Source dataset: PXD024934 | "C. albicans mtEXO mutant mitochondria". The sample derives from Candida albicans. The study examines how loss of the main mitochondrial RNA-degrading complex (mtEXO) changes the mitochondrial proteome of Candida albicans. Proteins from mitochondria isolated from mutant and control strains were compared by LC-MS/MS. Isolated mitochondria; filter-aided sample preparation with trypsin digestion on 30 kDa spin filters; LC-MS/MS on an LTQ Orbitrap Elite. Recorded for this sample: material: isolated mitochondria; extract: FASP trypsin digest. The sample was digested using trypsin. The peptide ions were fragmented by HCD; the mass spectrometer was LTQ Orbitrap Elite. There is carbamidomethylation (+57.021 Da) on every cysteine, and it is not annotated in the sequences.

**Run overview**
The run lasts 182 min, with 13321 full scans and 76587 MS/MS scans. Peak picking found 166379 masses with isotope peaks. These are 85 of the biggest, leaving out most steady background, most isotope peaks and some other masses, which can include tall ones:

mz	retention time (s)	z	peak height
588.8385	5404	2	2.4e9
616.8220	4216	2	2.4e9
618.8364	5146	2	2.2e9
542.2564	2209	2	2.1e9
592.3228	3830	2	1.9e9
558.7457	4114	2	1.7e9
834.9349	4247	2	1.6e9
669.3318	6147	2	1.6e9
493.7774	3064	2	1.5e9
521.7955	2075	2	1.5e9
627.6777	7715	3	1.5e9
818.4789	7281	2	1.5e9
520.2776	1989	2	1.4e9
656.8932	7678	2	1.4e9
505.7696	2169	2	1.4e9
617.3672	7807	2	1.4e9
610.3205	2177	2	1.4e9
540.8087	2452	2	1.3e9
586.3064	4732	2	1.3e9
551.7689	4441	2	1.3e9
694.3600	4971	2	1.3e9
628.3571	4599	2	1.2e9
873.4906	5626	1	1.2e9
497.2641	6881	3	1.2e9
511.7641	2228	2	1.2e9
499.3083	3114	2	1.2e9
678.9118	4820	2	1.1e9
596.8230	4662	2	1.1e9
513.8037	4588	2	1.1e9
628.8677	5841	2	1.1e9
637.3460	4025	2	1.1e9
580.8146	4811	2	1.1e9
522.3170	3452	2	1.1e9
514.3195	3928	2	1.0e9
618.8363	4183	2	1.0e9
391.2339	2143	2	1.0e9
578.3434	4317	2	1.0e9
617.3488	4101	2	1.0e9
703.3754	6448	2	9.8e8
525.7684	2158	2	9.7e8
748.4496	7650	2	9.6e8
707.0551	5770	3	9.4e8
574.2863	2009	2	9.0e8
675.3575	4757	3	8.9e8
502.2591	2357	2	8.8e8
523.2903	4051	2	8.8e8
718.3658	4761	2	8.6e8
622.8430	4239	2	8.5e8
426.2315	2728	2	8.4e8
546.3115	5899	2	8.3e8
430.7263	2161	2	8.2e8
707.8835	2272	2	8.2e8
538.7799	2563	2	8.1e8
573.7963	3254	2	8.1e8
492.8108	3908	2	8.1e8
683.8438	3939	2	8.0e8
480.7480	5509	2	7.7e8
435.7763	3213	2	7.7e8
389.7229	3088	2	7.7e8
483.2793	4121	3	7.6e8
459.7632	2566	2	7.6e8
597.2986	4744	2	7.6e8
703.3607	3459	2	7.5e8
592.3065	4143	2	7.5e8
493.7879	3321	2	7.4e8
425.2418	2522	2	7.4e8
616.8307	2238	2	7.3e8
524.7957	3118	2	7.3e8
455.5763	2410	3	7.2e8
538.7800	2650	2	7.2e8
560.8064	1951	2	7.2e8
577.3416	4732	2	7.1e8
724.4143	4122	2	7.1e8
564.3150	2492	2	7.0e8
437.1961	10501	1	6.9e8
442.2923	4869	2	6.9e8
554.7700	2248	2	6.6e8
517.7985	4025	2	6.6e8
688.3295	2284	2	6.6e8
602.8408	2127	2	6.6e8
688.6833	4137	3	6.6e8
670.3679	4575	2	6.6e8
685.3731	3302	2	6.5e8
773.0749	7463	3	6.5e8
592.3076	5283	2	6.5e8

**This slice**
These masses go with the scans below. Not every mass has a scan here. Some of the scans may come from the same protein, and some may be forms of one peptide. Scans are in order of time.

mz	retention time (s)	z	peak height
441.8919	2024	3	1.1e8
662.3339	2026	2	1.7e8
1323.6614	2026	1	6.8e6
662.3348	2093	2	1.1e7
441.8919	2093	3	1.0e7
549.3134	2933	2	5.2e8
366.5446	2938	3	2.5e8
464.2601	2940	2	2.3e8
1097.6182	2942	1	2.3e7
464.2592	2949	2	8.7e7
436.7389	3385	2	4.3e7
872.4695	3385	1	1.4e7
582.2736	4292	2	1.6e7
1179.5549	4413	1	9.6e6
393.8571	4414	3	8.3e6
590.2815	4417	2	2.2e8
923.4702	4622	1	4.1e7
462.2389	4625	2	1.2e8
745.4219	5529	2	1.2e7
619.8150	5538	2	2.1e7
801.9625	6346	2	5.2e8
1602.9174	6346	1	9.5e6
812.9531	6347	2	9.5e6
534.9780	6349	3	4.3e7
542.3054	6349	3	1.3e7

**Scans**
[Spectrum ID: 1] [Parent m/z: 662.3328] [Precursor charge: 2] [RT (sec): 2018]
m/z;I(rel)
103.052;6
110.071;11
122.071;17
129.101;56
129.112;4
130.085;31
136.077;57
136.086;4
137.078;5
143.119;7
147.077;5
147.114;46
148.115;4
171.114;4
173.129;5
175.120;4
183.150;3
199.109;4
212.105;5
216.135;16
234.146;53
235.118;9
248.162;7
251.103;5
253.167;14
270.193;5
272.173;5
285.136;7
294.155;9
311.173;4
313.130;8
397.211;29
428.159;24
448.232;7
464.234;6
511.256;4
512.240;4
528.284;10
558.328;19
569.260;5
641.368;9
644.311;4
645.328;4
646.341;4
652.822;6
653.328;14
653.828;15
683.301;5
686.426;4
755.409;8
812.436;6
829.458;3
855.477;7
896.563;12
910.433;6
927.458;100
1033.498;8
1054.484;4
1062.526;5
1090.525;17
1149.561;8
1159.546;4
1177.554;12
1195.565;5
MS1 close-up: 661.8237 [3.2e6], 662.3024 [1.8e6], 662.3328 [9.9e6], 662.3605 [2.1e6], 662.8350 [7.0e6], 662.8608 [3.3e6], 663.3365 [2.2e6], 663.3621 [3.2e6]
Possible peptides: {"LREELNGDYSK": "99%"}
Source protein: Citrate synthase (CIT1, A0A1D8PSH3)
Peak annotations: 927.458 (b8), 136.077 (immonium Y), 129.101 (y1-H2O), 234.146 (y2), 147.114 (y1), 130.085 (y1-NH3), 397.211 (y3), 1090.525 (b9), 216.135 (y2-H2O), 653.828 (precursor-NH3^2), 253.167 (b2-NH3), 653.328 (precursor-H2O^2), 1177.554 (b10), 528.284 (b4), 641.368 (b5), 755.409 (b6), 1149.561 (a10), 285.136 (y5^2), 812.436 (b7), 910.433 (b8-NH3), 464.234 (b8^2), 137.078 (immonium Y M+1), 569.260 (y5), 683.301 (y6), 251.103 (int YS), 1062.526 (a9), 270.193 (b2), 1054.484 (y9), 511.256 (b4-NH3), 148.115 (y1 M+1), 1159.546 (b10-H2O), 512.240 (y4)

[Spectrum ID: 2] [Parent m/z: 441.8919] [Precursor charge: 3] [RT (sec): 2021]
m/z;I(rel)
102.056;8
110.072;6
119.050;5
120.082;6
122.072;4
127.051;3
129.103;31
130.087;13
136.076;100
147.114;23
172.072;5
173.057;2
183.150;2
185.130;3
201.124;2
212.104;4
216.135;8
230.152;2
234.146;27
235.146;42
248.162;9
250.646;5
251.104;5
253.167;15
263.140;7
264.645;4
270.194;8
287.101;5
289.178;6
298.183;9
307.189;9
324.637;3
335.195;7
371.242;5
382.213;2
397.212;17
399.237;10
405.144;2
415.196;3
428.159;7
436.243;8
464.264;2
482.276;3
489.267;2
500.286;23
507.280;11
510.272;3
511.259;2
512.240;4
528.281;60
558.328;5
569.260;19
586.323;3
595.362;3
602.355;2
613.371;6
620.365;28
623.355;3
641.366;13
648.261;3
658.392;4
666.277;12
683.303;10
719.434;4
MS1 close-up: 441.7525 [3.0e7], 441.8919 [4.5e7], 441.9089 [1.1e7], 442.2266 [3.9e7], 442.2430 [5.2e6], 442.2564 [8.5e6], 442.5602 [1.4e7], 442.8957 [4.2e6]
Same neutral mass as scan 1, at another charge and at about the same time. Shared peaks include that scan's b4, b5, y1, y2, y3, y4, y5 and y6.
Possible peptides: {"LREELNGDYSK": "99%"}
Source protein: Citrate synthase (CIT1, A0A1D8PSH3)
Peak annotations: 136.076 (immonium Y), 528.281 (b4), 129.103 (y1-H2O), 234.146 (y2), 500.286 (a4), 147.114 (y1), 569.260 (y5), 397.212 (y3), 253.167 (b2-NH3), 641.366 (b5), 130.087 (y1-NH3), 666.277 (y6-NH3), 683.303 (y6), 399.237 (b3), 216.135 (y2-H2O), 270.194 (b2), 102.056 (immonium E), 613.371 (a5), 251.104 (int YS), 371.242 (a3), 287.101 (int NGD), 172.072 (int NG), 264.645 (b4^2), 512.240 (y4), 623.355 (b5-H2O), 510.272 (b4-H2O), 415.196 (int REE), 382.213 (b3-NH3), 173.057 (int GD), 511.259 (b4-NH3)
Looks chimeric with: YVIATSTK [z=2] - 248.162 (y2), 263.140 (b2), 335.195 (y3), 436.243 (y4), 507.280 (y5), 620.365 (y6), 719.434 (y7)

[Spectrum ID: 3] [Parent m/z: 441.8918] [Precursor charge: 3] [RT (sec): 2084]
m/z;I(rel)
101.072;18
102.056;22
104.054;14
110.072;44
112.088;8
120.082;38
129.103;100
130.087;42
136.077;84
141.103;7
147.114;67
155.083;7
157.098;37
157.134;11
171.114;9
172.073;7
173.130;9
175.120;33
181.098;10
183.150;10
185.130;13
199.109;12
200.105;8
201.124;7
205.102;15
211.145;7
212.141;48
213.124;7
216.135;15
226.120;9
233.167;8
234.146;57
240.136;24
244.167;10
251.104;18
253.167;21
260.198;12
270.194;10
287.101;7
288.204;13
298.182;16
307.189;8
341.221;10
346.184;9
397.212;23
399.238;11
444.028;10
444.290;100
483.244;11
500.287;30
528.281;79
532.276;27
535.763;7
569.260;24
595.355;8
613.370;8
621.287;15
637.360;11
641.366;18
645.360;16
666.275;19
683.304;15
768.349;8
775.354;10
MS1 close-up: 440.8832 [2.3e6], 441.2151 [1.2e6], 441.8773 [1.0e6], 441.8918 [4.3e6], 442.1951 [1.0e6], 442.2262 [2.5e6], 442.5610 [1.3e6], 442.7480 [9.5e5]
The same precursor as scan 2. The peaks in common include scan 2's b3, b4, b5, y1, y2, y3, y5 and y6.
Possible peptides: {"LREELNGDYSK": "99%"}
Source protein: Citrate synthase (CIT1, A0A1D8PSH3)
Peak annotations: 129.103 (y1-H2O), 136.077 (immonium Y), 528.281 (b4), 147.114 (y1), 234.146 (y2), 130.087 (y1-NH3), 500.287 (a4), 569.260 (y5), 397.212 (y3), 102.056 (immonium E), 253.167 (b2-NH3), 666.275 (y6-NH3), 641.366 (b5), 683.304 (y6), 216.135 (y2-H2O), 199.109 (y3^2), 399.238 (b3), 270.194 (b2), 613.370 (a5), 112.088 (immonium R-NH3), 287.101 (int NGD)

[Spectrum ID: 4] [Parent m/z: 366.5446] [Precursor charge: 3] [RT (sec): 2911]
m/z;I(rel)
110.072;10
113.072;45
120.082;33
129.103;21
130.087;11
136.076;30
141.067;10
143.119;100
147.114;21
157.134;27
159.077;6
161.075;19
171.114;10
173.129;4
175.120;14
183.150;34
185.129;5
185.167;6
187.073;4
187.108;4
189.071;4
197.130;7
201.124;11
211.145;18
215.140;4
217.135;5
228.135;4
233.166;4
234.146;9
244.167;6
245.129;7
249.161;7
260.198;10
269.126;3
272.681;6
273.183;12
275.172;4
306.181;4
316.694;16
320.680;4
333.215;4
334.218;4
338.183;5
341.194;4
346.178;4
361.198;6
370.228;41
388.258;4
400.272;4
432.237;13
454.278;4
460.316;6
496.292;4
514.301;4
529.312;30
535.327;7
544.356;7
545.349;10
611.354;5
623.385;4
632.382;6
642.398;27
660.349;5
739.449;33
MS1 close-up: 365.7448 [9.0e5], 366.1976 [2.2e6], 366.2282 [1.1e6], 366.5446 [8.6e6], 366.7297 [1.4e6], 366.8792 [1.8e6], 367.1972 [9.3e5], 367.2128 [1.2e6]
Possible peptides: {"GIGMPIERPK": "99%"}
Source protein: Citrate synthase (CIT1, A0A1D8PSH3)
Peak annotations: 143.119 (a2), 370.228 (y6^2), 739.449 (y6), 529.312 (y4), 642.398 (y5), 147.114 (y1), 129.103 (y1-H2O), 130.087 (y1-NH3), 171.114 (b2), 244.167 (y2), 400.272 (y3), 228.135 (b3), 496.292 (int PIER)

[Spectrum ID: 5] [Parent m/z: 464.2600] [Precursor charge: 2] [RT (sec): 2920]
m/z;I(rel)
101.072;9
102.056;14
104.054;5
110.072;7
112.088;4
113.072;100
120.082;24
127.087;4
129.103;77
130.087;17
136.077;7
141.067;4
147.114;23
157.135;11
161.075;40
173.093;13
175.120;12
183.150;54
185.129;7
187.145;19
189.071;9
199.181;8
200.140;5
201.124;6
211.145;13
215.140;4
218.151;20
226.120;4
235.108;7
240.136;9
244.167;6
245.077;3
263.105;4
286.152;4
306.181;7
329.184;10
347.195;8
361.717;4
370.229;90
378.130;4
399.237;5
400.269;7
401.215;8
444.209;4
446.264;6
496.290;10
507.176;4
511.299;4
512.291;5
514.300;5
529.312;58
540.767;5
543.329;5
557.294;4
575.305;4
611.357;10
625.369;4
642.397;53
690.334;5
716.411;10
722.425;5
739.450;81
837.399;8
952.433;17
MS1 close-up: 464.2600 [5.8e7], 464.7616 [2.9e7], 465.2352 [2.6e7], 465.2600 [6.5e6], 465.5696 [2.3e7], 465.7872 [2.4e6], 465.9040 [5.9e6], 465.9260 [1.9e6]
Relative to scan 4, the neutral mass is about 170.11 Da lighter. Shared peaks include scan 4's y1, y2, y3, y4, y5, y6 and y6^2.
Possible peptides: {"GMPIERPK": "99%"}
Source protein: Citrate synthase (CIT1, A0A1D8PSH3)
Peak annotations: 370.229 (y6^2), 739.450 (y6), 129.103 (y1-H2O), 529.312 (y4), 183.150 (int PI-CO), 642.397 (y5), 161.075 (a2), 147.114 (y1), 130.087 (y1-NH3), 102.056 (immonium E), 211.145 (int PI), 496.290 (int PIER), 189.071 (b2), 400.269 (y3), 244.167 (y2), 399.237 (int IER), 722.425 (y6-NH3), 104.054 (immonium M), 625.369 (y5-NH3), 511.299 (y4-H2O), 361.717 (y6-NH3^2), 286.152 (int ER), 112.088 (immonium R-NH3)

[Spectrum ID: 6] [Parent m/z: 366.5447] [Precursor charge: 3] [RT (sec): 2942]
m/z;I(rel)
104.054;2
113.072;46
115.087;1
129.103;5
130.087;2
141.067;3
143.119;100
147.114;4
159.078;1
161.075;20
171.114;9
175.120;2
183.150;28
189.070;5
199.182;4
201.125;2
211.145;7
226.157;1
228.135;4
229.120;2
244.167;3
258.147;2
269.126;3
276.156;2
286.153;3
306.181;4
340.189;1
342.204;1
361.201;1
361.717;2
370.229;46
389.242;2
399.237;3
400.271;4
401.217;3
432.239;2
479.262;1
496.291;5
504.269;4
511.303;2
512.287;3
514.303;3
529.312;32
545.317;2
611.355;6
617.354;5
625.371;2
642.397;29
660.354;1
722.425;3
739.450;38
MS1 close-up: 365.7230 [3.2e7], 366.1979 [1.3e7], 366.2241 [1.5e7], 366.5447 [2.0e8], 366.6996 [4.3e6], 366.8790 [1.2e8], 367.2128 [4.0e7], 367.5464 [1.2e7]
The same precursor as scan 4. Recurring here: scan 4's b3, y1, y2, y3, y4, y5, y6 and y6^2.
Possible peptides: {"GIGMPIERPK": "99%"}
Source protein: Citrate synthase (CIT1, A0A1D8PSH3)
Peak annotations: 143.119 (a2), 370.229 (y6^2), 739.450 (y6), 529.312 (y4), 642.397 (y5), 183.150 (int PI-CO), 161.075 (int GM-CO), 171.114 (b2), 211.145 (int PI), 496.291 (int PIER), 189.070 (int GM), 129.103 (y1-H2O), 400.271 (y3), 147.114 (y1), 228.135 (b3), 286.153 (int ER), 244.167 (y2), 399.237 (int IER), 512.287 (y4-NH3), 722.425 (y6-NH3), 104.054 (immonium M), 625.371 (y5-NH3), 511.303 (y4-H2O), 130.087 (y1-NH3), 361.717 (y6-NH3^2), 340.189 (int PIE), 226.157 (y2-H2O)

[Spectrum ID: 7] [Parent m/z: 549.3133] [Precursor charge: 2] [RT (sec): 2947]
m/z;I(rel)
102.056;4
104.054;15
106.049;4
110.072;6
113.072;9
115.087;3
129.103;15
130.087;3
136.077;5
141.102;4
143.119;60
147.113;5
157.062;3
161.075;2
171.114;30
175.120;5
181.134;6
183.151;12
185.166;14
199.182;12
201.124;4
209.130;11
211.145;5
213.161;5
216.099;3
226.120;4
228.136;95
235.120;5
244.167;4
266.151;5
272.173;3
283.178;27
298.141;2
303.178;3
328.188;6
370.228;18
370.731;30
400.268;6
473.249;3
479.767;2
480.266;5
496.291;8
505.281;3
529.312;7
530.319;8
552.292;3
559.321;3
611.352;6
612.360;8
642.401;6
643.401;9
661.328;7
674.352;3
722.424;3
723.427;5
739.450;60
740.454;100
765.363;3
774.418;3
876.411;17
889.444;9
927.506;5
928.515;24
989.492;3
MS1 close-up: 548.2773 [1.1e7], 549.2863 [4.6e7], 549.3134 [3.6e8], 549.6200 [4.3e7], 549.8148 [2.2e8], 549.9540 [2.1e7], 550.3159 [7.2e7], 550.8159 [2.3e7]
Same neutral mass as scan 4, in a different charge state. The peaks in common include scan 4's b3, y1, y2, y3, y4, y5, y6 and y6^2.
Possible peptides: {"GIGMPIERPK": "99%"}
Source protein: Citrate synthase (CIT1, A0A1D8PSH3)
Peak annotations: 228.136 (b3), 739.450 (y6), 143.119 (a2), 171.114 (b2), 370.228 (y6^2), 129.103 (y1-H2O), 104.054 (immonium M), 183.151 (int PI-CO), 496.291 (int PIER), 529.312 (y4), 642.401 (y5), 400.268 (y3), 211.145 (int PI), 927.506 (y8), 147.113 (y1), 244.167 (y2), 102.056 (immonium E), 130.087 (y1-NH3), 722.424 (y6-NH3)

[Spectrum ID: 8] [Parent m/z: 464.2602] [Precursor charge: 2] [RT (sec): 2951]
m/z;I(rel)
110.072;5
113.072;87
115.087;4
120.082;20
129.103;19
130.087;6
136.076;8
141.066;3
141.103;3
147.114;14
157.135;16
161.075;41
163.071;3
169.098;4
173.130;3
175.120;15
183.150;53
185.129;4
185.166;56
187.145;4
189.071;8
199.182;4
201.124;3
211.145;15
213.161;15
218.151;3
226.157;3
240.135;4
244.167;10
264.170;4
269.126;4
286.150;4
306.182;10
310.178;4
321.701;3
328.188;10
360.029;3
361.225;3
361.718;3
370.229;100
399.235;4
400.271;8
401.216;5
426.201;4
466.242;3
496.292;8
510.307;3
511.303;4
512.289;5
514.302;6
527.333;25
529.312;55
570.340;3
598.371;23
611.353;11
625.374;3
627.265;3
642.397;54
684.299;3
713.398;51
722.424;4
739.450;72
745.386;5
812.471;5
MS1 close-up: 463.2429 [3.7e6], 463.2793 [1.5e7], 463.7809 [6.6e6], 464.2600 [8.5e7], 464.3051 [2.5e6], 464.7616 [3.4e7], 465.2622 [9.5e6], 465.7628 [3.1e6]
Same precursor as scan 5. The peaks in common include that scan's b2, y1, y2, y3, y4, y5, y6 and y6^2.
Possible peptides: {"GMPIERPK": "99%"}
Source protein: Citrate synthase (CIT1, A0A1D8PSH3)
Peak annotations: 370.229 (y6^2), 739.450 (y6), 529.312 (y4), 642.397 (y5), 183.150 (int PI-CO), 161.075 (a2), 129.103 (y1-H2O), 211.145 (int PI), 147.114 (y1), 244.167 (y2), 496.292 (int PIER), 189.071 (b2), 400.271 (y3), 130.087 (y1-NH3), 512.289 (y4-NH3), 722.424 (y6-NH3), 286.150 (int ER), 399.235 (int IER), 511.303 (y4-H2O), 361.225 (y6-H2O^2), 226.157 (y2-H2O), 321.701 (y5^2), 361.718 (y6-NH3^2), 625.374 (y5-NH3)

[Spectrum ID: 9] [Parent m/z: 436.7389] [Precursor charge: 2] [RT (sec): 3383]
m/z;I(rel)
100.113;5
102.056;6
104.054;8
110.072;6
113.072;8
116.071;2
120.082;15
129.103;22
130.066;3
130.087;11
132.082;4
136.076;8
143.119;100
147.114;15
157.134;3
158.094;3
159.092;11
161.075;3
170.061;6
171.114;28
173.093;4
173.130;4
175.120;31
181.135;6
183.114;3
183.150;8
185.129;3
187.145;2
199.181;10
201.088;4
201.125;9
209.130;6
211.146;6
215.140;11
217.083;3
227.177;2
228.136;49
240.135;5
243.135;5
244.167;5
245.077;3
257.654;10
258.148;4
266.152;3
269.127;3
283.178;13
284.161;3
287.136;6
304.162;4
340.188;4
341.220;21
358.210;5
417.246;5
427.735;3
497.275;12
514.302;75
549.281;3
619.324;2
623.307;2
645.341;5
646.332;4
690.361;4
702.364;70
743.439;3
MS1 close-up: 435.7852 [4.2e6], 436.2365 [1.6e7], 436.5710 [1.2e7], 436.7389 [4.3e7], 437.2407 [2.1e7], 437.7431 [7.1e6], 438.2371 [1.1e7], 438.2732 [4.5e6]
Compared with scan 4, the neutral mass is about 225.15 Da lighter. Shared peaks include that scan's b2 and b3. Shifted by that mass, divided by the ion's charge: that scan's y3 to 175.120 (y1 here), y4 to 304.162 (y2 here), y5 to 417.246 (y3 here), y6 to 514.302 (y4 here), y6^2 to 257.654 (y4^2 here).
Possible peptides: {"GIGMPIER": "99%"}
Source protein: Citrate synthase (CIT1, A0A1D8PSH3)
Peak annotations: 143.119 (a2), 514.302 (y4), 702.364 (y6), 228.136 (b3), 175.120 (y1), 171.114 (b2), 497.275 (y4-NH3), 215.140 (int IE-CO), 257.654 (y4^2), 183.150 (int PI-CO), 104.054 (immonium M), 102.056 (immonium E), 211.146 (int PI), 287.136 (y2-NH3), 243.135 (int IE), 645.341 (y5), 417.246 (y3), 340.188 (int PIE), 304.162 (y2), 427.735 (precursor-H2O^2), 158.094 (y1-NH3)

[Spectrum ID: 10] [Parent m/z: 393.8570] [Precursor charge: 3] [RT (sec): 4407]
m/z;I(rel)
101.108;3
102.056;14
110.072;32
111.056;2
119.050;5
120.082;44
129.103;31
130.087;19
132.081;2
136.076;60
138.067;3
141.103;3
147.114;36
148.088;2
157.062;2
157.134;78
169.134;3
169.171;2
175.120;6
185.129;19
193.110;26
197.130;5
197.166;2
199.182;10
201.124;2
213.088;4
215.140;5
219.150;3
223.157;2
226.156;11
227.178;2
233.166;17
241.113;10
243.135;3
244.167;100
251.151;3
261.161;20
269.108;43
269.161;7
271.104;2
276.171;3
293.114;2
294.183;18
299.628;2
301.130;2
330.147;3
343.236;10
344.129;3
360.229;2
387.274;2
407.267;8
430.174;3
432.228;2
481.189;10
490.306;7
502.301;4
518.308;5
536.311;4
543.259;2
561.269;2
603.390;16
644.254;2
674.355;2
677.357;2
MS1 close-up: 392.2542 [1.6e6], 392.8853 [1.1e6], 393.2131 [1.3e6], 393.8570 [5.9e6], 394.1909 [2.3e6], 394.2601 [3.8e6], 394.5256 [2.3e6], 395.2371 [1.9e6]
Possible peptides: {"HMPDYELFK": "99%"}
Source protein: Citrate synthase (CIT1, A0A1D8PSH3)
Peak annotations: 136.076 (immonium Y), 120.082 (immonium F), 269.108 (b2), 147.114 (y1), 110.072 (immonium H), 129.103 (y1-H2O), 130.087 (y1-NH3), 294.183 (y2), 102.056 (immonium E), 481.189 (b4), 241.113 (a2), 407.267 (y3), 536.311 (y4), 276.171 (y2-H2O), 344.129 (int MPD), 101.108 (immonium K), 644.254 (b5)

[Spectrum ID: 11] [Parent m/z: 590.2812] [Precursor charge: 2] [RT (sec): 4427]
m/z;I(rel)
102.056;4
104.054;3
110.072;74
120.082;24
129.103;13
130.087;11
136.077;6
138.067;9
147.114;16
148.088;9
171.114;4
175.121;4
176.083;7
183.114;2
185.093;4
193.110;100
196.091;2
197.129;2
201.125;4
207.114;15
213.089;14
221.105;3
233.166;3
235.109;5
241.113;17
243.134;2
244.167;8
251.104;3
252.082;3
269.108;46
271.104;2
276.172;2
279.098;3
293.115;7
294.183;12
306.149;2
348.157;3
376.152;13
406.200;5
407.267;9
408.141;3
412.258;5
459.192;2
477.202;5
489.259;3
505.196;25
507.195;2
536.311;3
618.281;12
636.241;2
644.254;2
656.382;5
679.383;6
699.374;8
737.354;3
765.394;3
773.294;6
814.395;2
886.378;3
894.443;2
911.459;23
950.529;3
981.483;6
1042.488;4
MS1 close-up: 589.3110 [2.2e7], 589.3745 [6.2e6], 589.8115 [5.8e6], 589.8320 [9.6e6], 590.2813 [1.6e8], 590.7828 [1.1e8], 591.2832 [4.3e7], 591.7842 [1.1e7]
Same neutral mass as scan 10, at another charge and at about the same time. Recurring here: that scan's b2, b5, y1, y2, y3 and y4.
Possible peptides: {"HMPDYELFK": "99%"}
Source protein: Citrate synthase (CIT1, A0A1D8PSH3)
Peak annotations: 110.072 (immonium H), 269.108 (b2), 505.196 (int PDYE), 120.082 (immonium F), 911.459 (y7), 241.113 (a2), 147.114 (y1), 213.089 (int PD), 376.152 (int PDY), 129.103 (y1-H2O), 294.183 (y2), 618.281 (int PDYEL), 130.087 (y1-NH3), 407.267 (y3), 699.374 (y5), 293.115 (int YE), 136.077 (immonium Y), 773.294 (b6), 406.200 (int YEL), 1042.488 (y8), 102.056 (immonium E), 185.093 (int PD-CO), 408.141 (int DYE), 886.378 (b7), 104.054 (immonium M), 536.311 (y4), 279.098 (int DY), 251.104 (int DY-CO), 276.172 (y2-H2O), 644.254 (b5), 814.395 (y6), 507.195 (int MPDY), 243.134 (int EL)

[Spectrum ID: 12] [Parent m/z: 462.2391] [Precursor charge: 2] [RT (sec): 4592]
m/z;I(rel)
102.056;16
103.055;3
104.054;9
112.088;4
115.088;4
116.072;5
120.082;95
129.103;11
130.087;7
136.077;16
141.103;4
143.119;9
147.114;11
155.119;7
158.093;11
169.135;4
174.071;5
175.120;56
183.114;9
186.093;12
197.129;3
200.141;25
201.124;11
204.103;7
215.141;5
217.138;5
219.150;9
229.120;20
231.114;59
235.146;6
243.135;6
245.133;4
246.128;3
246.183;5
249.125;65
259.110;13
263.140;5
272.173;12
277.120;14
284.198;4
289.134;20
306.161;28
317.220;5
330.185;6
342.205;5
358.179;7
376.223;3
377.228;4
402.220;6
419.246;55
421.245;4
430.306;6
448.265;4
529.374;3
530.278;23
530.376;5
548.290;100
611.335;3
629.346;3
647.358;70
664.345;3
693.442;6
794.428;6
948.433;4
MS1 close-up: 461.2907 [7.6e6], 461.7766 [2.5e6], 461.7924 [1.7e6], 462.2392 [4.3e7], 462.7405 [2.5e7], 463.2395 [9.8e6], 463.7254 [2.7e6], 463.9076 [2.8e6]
Possible peptides: {"EFVELMR": "99%"}
Source protein: Citrate synthase (CIT1, A0A1D8PSH3)
Peak annotations: 548.290 (y4), 120.082 (immonium F), 647.358 (y5), 249.125 (a2), 175.120 (y1), 419.246 (y3), 306.161 (y2), 530.278 (y4-H2O), 289.134 (y2-NH3), 229.120 (int VE), 102.056 (a1), 277.120 (b2), 259.110 (b2-H2O), 158.093 (y1-NH3), 201.124 (int VE-CO), 104.054 (immonium M), 358.179 (b3-H2O), 243.135 (int EL), 794.428 (y6), 402.220 (y3-NH3), 215.141 (int EL-CO), 342.205 (int VEL), 217.138 (int LM-CO), 112.088 (immonium R-NH3), 245.133 (int LM), 629.346 (y5-H2O)

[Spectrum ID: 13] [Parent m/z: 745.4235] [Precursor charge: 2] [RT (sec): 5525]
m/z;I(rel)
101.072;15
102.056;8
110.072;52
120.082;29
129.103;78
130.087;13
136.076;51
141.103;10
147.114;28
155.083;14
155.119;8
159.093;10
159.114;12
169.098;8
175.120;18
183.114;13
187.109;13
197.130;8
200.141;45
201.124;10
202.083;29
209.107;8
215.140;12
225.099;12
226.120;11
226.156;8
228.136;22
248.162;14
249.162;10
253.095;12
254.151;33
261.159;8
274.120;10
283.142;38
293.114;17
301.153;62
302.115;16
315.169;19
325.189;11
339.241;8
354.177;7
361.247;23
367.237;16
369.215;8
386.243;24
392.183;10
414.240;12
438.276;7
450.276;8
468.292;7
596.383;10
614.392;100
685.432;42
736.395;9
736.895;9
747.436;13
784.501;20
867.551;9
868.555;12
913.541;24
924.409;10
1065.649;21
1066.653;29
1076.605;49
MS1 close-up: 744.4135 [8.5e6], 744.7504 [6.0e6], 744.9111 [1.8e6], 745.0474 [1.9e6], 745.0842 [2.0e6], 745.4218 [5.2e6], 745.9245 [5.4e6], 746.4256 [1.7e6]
Possible peptides: {"VSNIYEVAPGVLTK": "99%"}
Source protein: Citrate synthase (CIT1, A0A1D8PSH3)
Peak annotations: 614.392 (y6), 129.103 (y1-H2O), 301.153 (b3), 136.076 (immonium Y), 1076.605 (y10), 200.141 (int NI-CO), 685.432 (y7), 283.142 (b3-H2O), 254.151 (int PGV), 202.083 (int SN), 147.114 (y1), 913.541 (y9), 386.243 (a4), 361.247 (y3), 228.136 (int NI), 784.501 (y8), 315.169 (int SNI), 293.114 (int YE), 367.237 (int PGVL), 248.162 (y2), 155.083 (int PG), 187.109 (b2), 130.087 (y1-NH3), 159.114 (a2), 414.240 (b4), 215.140 (int LT), 226.120 (int APG), 325.189 (int VAPG), 596.383 (y6-H2O), 392.183 (int YEV), 197.130 (int LT-H2O), 169.098 (b2-H2O), 102.056 (immonium E)

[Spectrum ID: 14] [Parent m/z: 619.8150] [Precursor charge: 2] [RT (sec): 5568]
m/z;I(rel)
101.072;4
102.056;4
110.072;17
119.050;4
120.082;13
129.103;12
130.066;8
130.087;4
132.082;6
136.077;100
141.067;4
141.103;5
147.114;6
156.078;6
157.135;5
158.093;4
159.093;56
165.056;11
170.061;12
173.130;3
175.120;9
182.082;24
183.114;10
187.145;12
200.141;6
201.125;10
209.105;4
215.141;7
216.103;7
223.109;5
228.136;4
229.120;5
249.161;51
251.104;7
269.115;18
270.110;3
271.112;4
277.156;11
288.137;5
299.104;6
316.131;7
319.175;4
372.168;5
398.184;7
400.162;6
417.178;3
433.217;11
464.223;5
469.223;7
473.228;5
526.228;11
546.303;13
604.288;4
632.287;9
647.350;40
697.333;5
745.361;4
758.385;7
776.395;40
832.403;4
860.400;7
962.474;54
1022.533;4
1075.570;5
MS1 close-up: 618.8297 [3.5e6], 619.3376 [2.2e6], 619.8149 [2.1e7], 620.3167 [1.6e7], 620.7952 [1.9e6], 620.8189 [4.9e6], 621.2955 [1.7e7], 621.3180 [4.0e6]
Possible peptides: {"YLWETLNSGR": "99%"}
Source protein: Citrate synthase (CIT1, A0A1D8PSH3)
Peak annotations: 136.077 (immonium Y), 159.093 (immonium W), 962.474 (y8), 249.161 (a2), 776.395 (y7), 647.350 (y6), 546.303 (y5), 187.145 (int TL-CO), 433.217 (y4), 277.156 (b2), 175.120 (y1), 316.131 (int WE), 758.385 (y7-H2O), 215.141 (int TL), 200.141 (int LN-CO), 473.228 (y8-NH3^2), 288.137 (int WE-CO), 319.175 (y3), 102.056 (immonium E), 228.136 (int LN), 158.093 (y1-NH3), 417.178 (int WET)

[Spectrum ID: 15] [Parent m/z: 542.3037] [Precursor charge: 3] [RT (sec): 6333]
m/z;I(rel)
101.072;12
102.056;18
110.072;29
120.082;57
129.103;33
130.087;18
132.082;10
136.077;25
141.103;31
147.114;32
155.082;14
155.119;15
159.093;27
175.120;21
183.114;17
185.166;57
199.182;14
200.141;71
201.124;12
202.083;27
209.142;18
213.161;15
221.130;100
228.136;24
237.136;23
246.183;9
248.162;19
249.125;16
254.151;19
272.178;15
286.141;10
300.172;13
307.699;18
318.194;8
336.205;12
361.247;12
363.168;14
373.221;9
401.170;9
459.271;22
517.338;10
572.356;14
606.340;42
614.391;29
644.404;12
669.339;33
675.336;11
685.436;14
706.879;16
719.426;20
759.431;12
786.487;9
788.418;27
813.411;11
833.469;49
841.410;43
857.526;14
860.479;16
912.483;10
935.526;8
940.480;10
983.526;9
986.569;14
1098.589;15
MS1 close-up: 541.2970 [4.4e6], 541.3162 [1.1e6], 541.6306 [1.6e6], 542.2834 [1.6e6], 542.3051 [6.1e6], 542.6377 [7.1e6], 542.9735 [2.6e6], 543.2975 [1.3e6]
Compared with scan 13, the neutral mass is about 135.06 Da heavier. The peaks in common include that scan's y1, y2, y3 and y6.
Possible peptides: {"LVSNIYEVAPGVLTK plus a sodium ion in place of a proton (+21.982 Da), site not determined": "90%"}
Source protein: Citrate synthase (CIT1, A0A1D8PSH3)
Peak annotations: 185.166 (a2), 841.410 (b7), 606.340 (y11^2), 129.103 (y1-H2O), 147.114 (y1), 614.391 (y6), 136.077 (immonium Y), 248.162 (y2), 254.151 (int PGV), 130.087 (y1-NH3), 307.699 (y6^2), 706.879 (y13^2), 1098.589 (y10), 213.161 (b2), 361.247 (y3), 813.411 (a7), 940.480 (b8), 517.338 (y5), 912.483 (a8), 935.526 (y9)

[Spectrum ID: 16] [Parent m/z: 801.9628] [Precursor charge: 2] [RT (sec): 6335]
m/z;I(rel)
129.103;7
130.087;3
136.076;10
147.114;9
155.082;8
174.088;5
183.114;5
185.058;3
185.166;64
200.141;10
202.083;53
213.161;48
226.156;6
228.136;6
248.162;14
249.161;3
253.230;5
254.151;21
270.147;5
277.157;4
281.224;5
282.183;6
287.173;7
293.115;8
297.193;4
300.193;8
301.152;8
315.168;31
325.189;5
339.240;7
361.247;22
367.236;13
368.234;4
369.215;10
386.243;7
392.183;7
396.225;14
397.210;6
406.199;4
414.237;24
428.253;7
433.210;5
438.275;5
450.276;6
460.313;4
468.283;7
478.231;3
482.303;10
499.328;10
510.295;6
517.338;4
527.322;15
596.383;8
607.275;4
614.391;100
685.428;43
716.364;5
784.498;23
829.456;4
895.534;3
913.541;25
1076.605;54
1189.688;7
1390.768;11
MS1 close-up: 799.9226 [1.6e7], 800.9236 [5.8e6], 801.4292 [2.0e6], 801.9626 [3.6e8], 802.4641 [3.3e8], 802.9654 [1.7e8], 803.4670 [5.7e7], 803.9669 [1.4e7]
Relative to scan 15, this peptide measures about 21.98 Da lighter. Recurring here: scan 15's b2, y1, y2, y3, y5 and y6. Shifted by that mass: scan 15's y9 to 913.541, y10 to 1076.605.
Possible peptides: {"LVSNIYEVAPGVLTK": "99%"}
Source protein: Citrate synthase (CIT1, A0A1D8PSH3)
Peak annotations: 614.391 (y6), 185.166 (a2), 1076.605 (y10), 202.083 (int SN), 213.161 (b2), 685.428 (y7), 315.168 (int SNI), 913.541 (y9), 414.237 (b4), 784.498 (y8), 361.247 (y3), 254.151 (int PGV), 527.322 (b5), 248.162 (y2), 396.225 (b4-H2O), 367.236 (int PGVL), 1390.768 (y13), 200.141 (int NI-CO), 499.328 (y5-H2O), 136.076 (immonium Y), 147.114 (y1), 293.115 (int YE), 596.383 (y6-H2O), 300.193 (b3), 155.082 (int PG), 301.152 (int VSN), 129.103 (y1-H2O), 386.243 (a4), 468.283 (int PGVLT), 392.183 (int YEV), 1189.688 (y11), 510.295 (b5-NH3), 397.210 (b4-NH3), 282.183 (b3-H2O), 228.136 (int NI), 174.088 (int SN-CO), 325.189 (int VAPG), 460.313 (y4), 406.199 (int IYE), 517.338 (y5), 277.157 (int IY), 249.161 (int IY-CO), 478.231 (int SNIY), 130.087 (y1-NH3), 895.534 (y9-H2O)

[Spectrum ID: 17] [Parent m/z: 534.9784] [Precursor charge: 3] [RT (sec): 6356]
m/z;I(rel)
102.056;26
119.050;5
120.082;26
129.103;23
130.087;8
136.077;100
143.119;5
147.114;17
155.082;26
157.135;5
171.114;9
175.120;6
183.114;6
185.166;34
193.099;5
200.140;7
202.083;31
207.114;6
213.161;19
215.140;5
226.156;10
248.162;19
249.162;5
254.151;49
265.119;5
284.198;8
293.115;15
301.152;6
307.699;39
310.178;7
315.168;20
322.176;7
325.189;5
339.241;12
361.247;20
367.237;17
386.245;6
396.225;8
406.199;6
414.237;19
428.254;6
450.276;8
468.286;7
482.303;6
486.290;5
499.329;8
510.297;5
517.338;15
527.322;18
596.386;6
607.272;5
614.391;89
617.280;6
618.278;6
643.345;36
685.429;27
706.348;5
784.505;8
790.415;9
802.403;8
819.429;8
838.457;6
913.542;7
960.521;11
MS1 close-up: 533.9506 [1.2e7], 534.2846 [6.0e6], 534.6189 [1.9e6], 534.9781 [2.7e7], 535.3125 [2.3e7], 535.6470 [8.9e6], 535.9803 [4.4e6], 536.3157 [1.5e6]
Same neutral mass as scan 16, at another charge and at about the same time. Recurring here: scan 16's y1, y2, y3, y5, y6, y7, y8 and y9.
Possible peptides: {"LVSNIYEVAPGVLTK": "99%"}
Source protein: Citrate synthase (CIT1, A0A1D8PSH3)
Peak annotations: 136.077 (immonium Y), 614.391 (y6), 254.151 (int PGV), 307.699 (y6^2), 185.166 (a2), 202.083 (int SN), 685.429 (y7), 155.082 (int PG), 102.056 (immonium E), 129.103 (y1-H2O), 361.247 (y3), 315.168 (int SNI), 213.161 (b2), 414.237 (b4), 248.162 (y2), 527.322 (b5), 367.237 (int PGVL), 147.114 (y1), 517.338 (y5), 293.115 (int YE), 171.114 (int VA), 130.087 (y1-NH3), 819.429 (b7), 396.225 (b4-H2O), 802.403 (b7-NH3), 784.505 (y8), 499.329 (y5-H2O), 913.542 (y9), 468.286 (int PGVLT), 596.386 (y6-H2O), 406.199 (int IYE), 301.152 (int VSN), 386.245 (a4), 510.297 (b5-NH3), 143.119 (int VA-CO), 325.189 (int VAPG), 215.140 (int LT), 265.119 (int YE-CO)

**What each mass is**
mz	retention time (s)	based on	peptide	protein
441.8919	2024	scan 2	LREELNGDYSK	CIT1
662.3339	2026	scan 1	LREELNGDYSK	CIT1
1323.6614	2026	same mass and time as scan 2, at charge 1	LREELNGDYSK	CIT1
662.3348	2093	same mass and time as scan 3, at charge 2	LREELNGDYSK	CIT1
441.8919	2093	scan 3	LREELNGDYSK	CIT1
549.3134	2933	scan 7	GIGMPIERPK	CIT1
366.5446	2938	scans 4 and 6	GIGMPIERPK	CIT1
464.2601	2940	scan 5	GMPIERPK	CIT1
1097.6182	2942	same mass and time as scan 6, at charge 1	GIGMPIERPK	CIT1
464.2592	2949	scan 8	GMPIERPK	CIT1
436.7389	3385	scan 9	GIGMPIER	CIT1
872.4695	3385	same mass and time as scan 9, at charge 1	GIGMPIER	CIT1
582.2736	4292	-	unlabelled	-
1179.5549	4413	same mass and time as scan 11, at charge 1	HMPDYELFK	CIT1
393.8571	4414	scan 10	HMPDYELFK	CIT1
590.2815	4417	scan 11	HMPDYELFK	CIT1
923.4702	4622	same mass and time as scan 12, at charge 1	EFVELMR	CIT1
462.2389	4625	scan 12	EFVELMR	CIT1
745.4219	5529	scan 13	VSNIYEVAPGVLTK	CIT1
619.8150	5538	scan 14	YLWETLNSGR	CIT1
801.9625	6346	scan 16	LVSNIYEVAPGVLTK	CIT1
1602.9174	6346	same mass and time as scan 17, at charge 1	LVSNIYEVAPGVLTK	CIT1
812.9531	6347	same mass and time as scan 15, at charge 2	LVSNIYEVAPGVLTK plus a sodium ion in place of a proton (+21.982 Da), site not determined	CIT1
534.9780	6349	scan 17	LVSNIYEVAPGVLTK	CIT1
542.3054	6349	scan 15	LVSNIYEVAPGVLTK and a sodium ion in place of a proton (+21.982 Da), position not fixed by the fragments	CIT1

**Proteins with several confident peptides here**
- Scans 1, 2, 3, 4, 5, 6, 7, 8, 9, 10, 11, 12, 13, 14, 15, 16 and 17: 9 peptides of Citrate synthase (CIT1, A0A1D8PSH3). These scans cover residues 250-256, 315-325, 331-340, 367-390 and 441-450 of its 467 residues.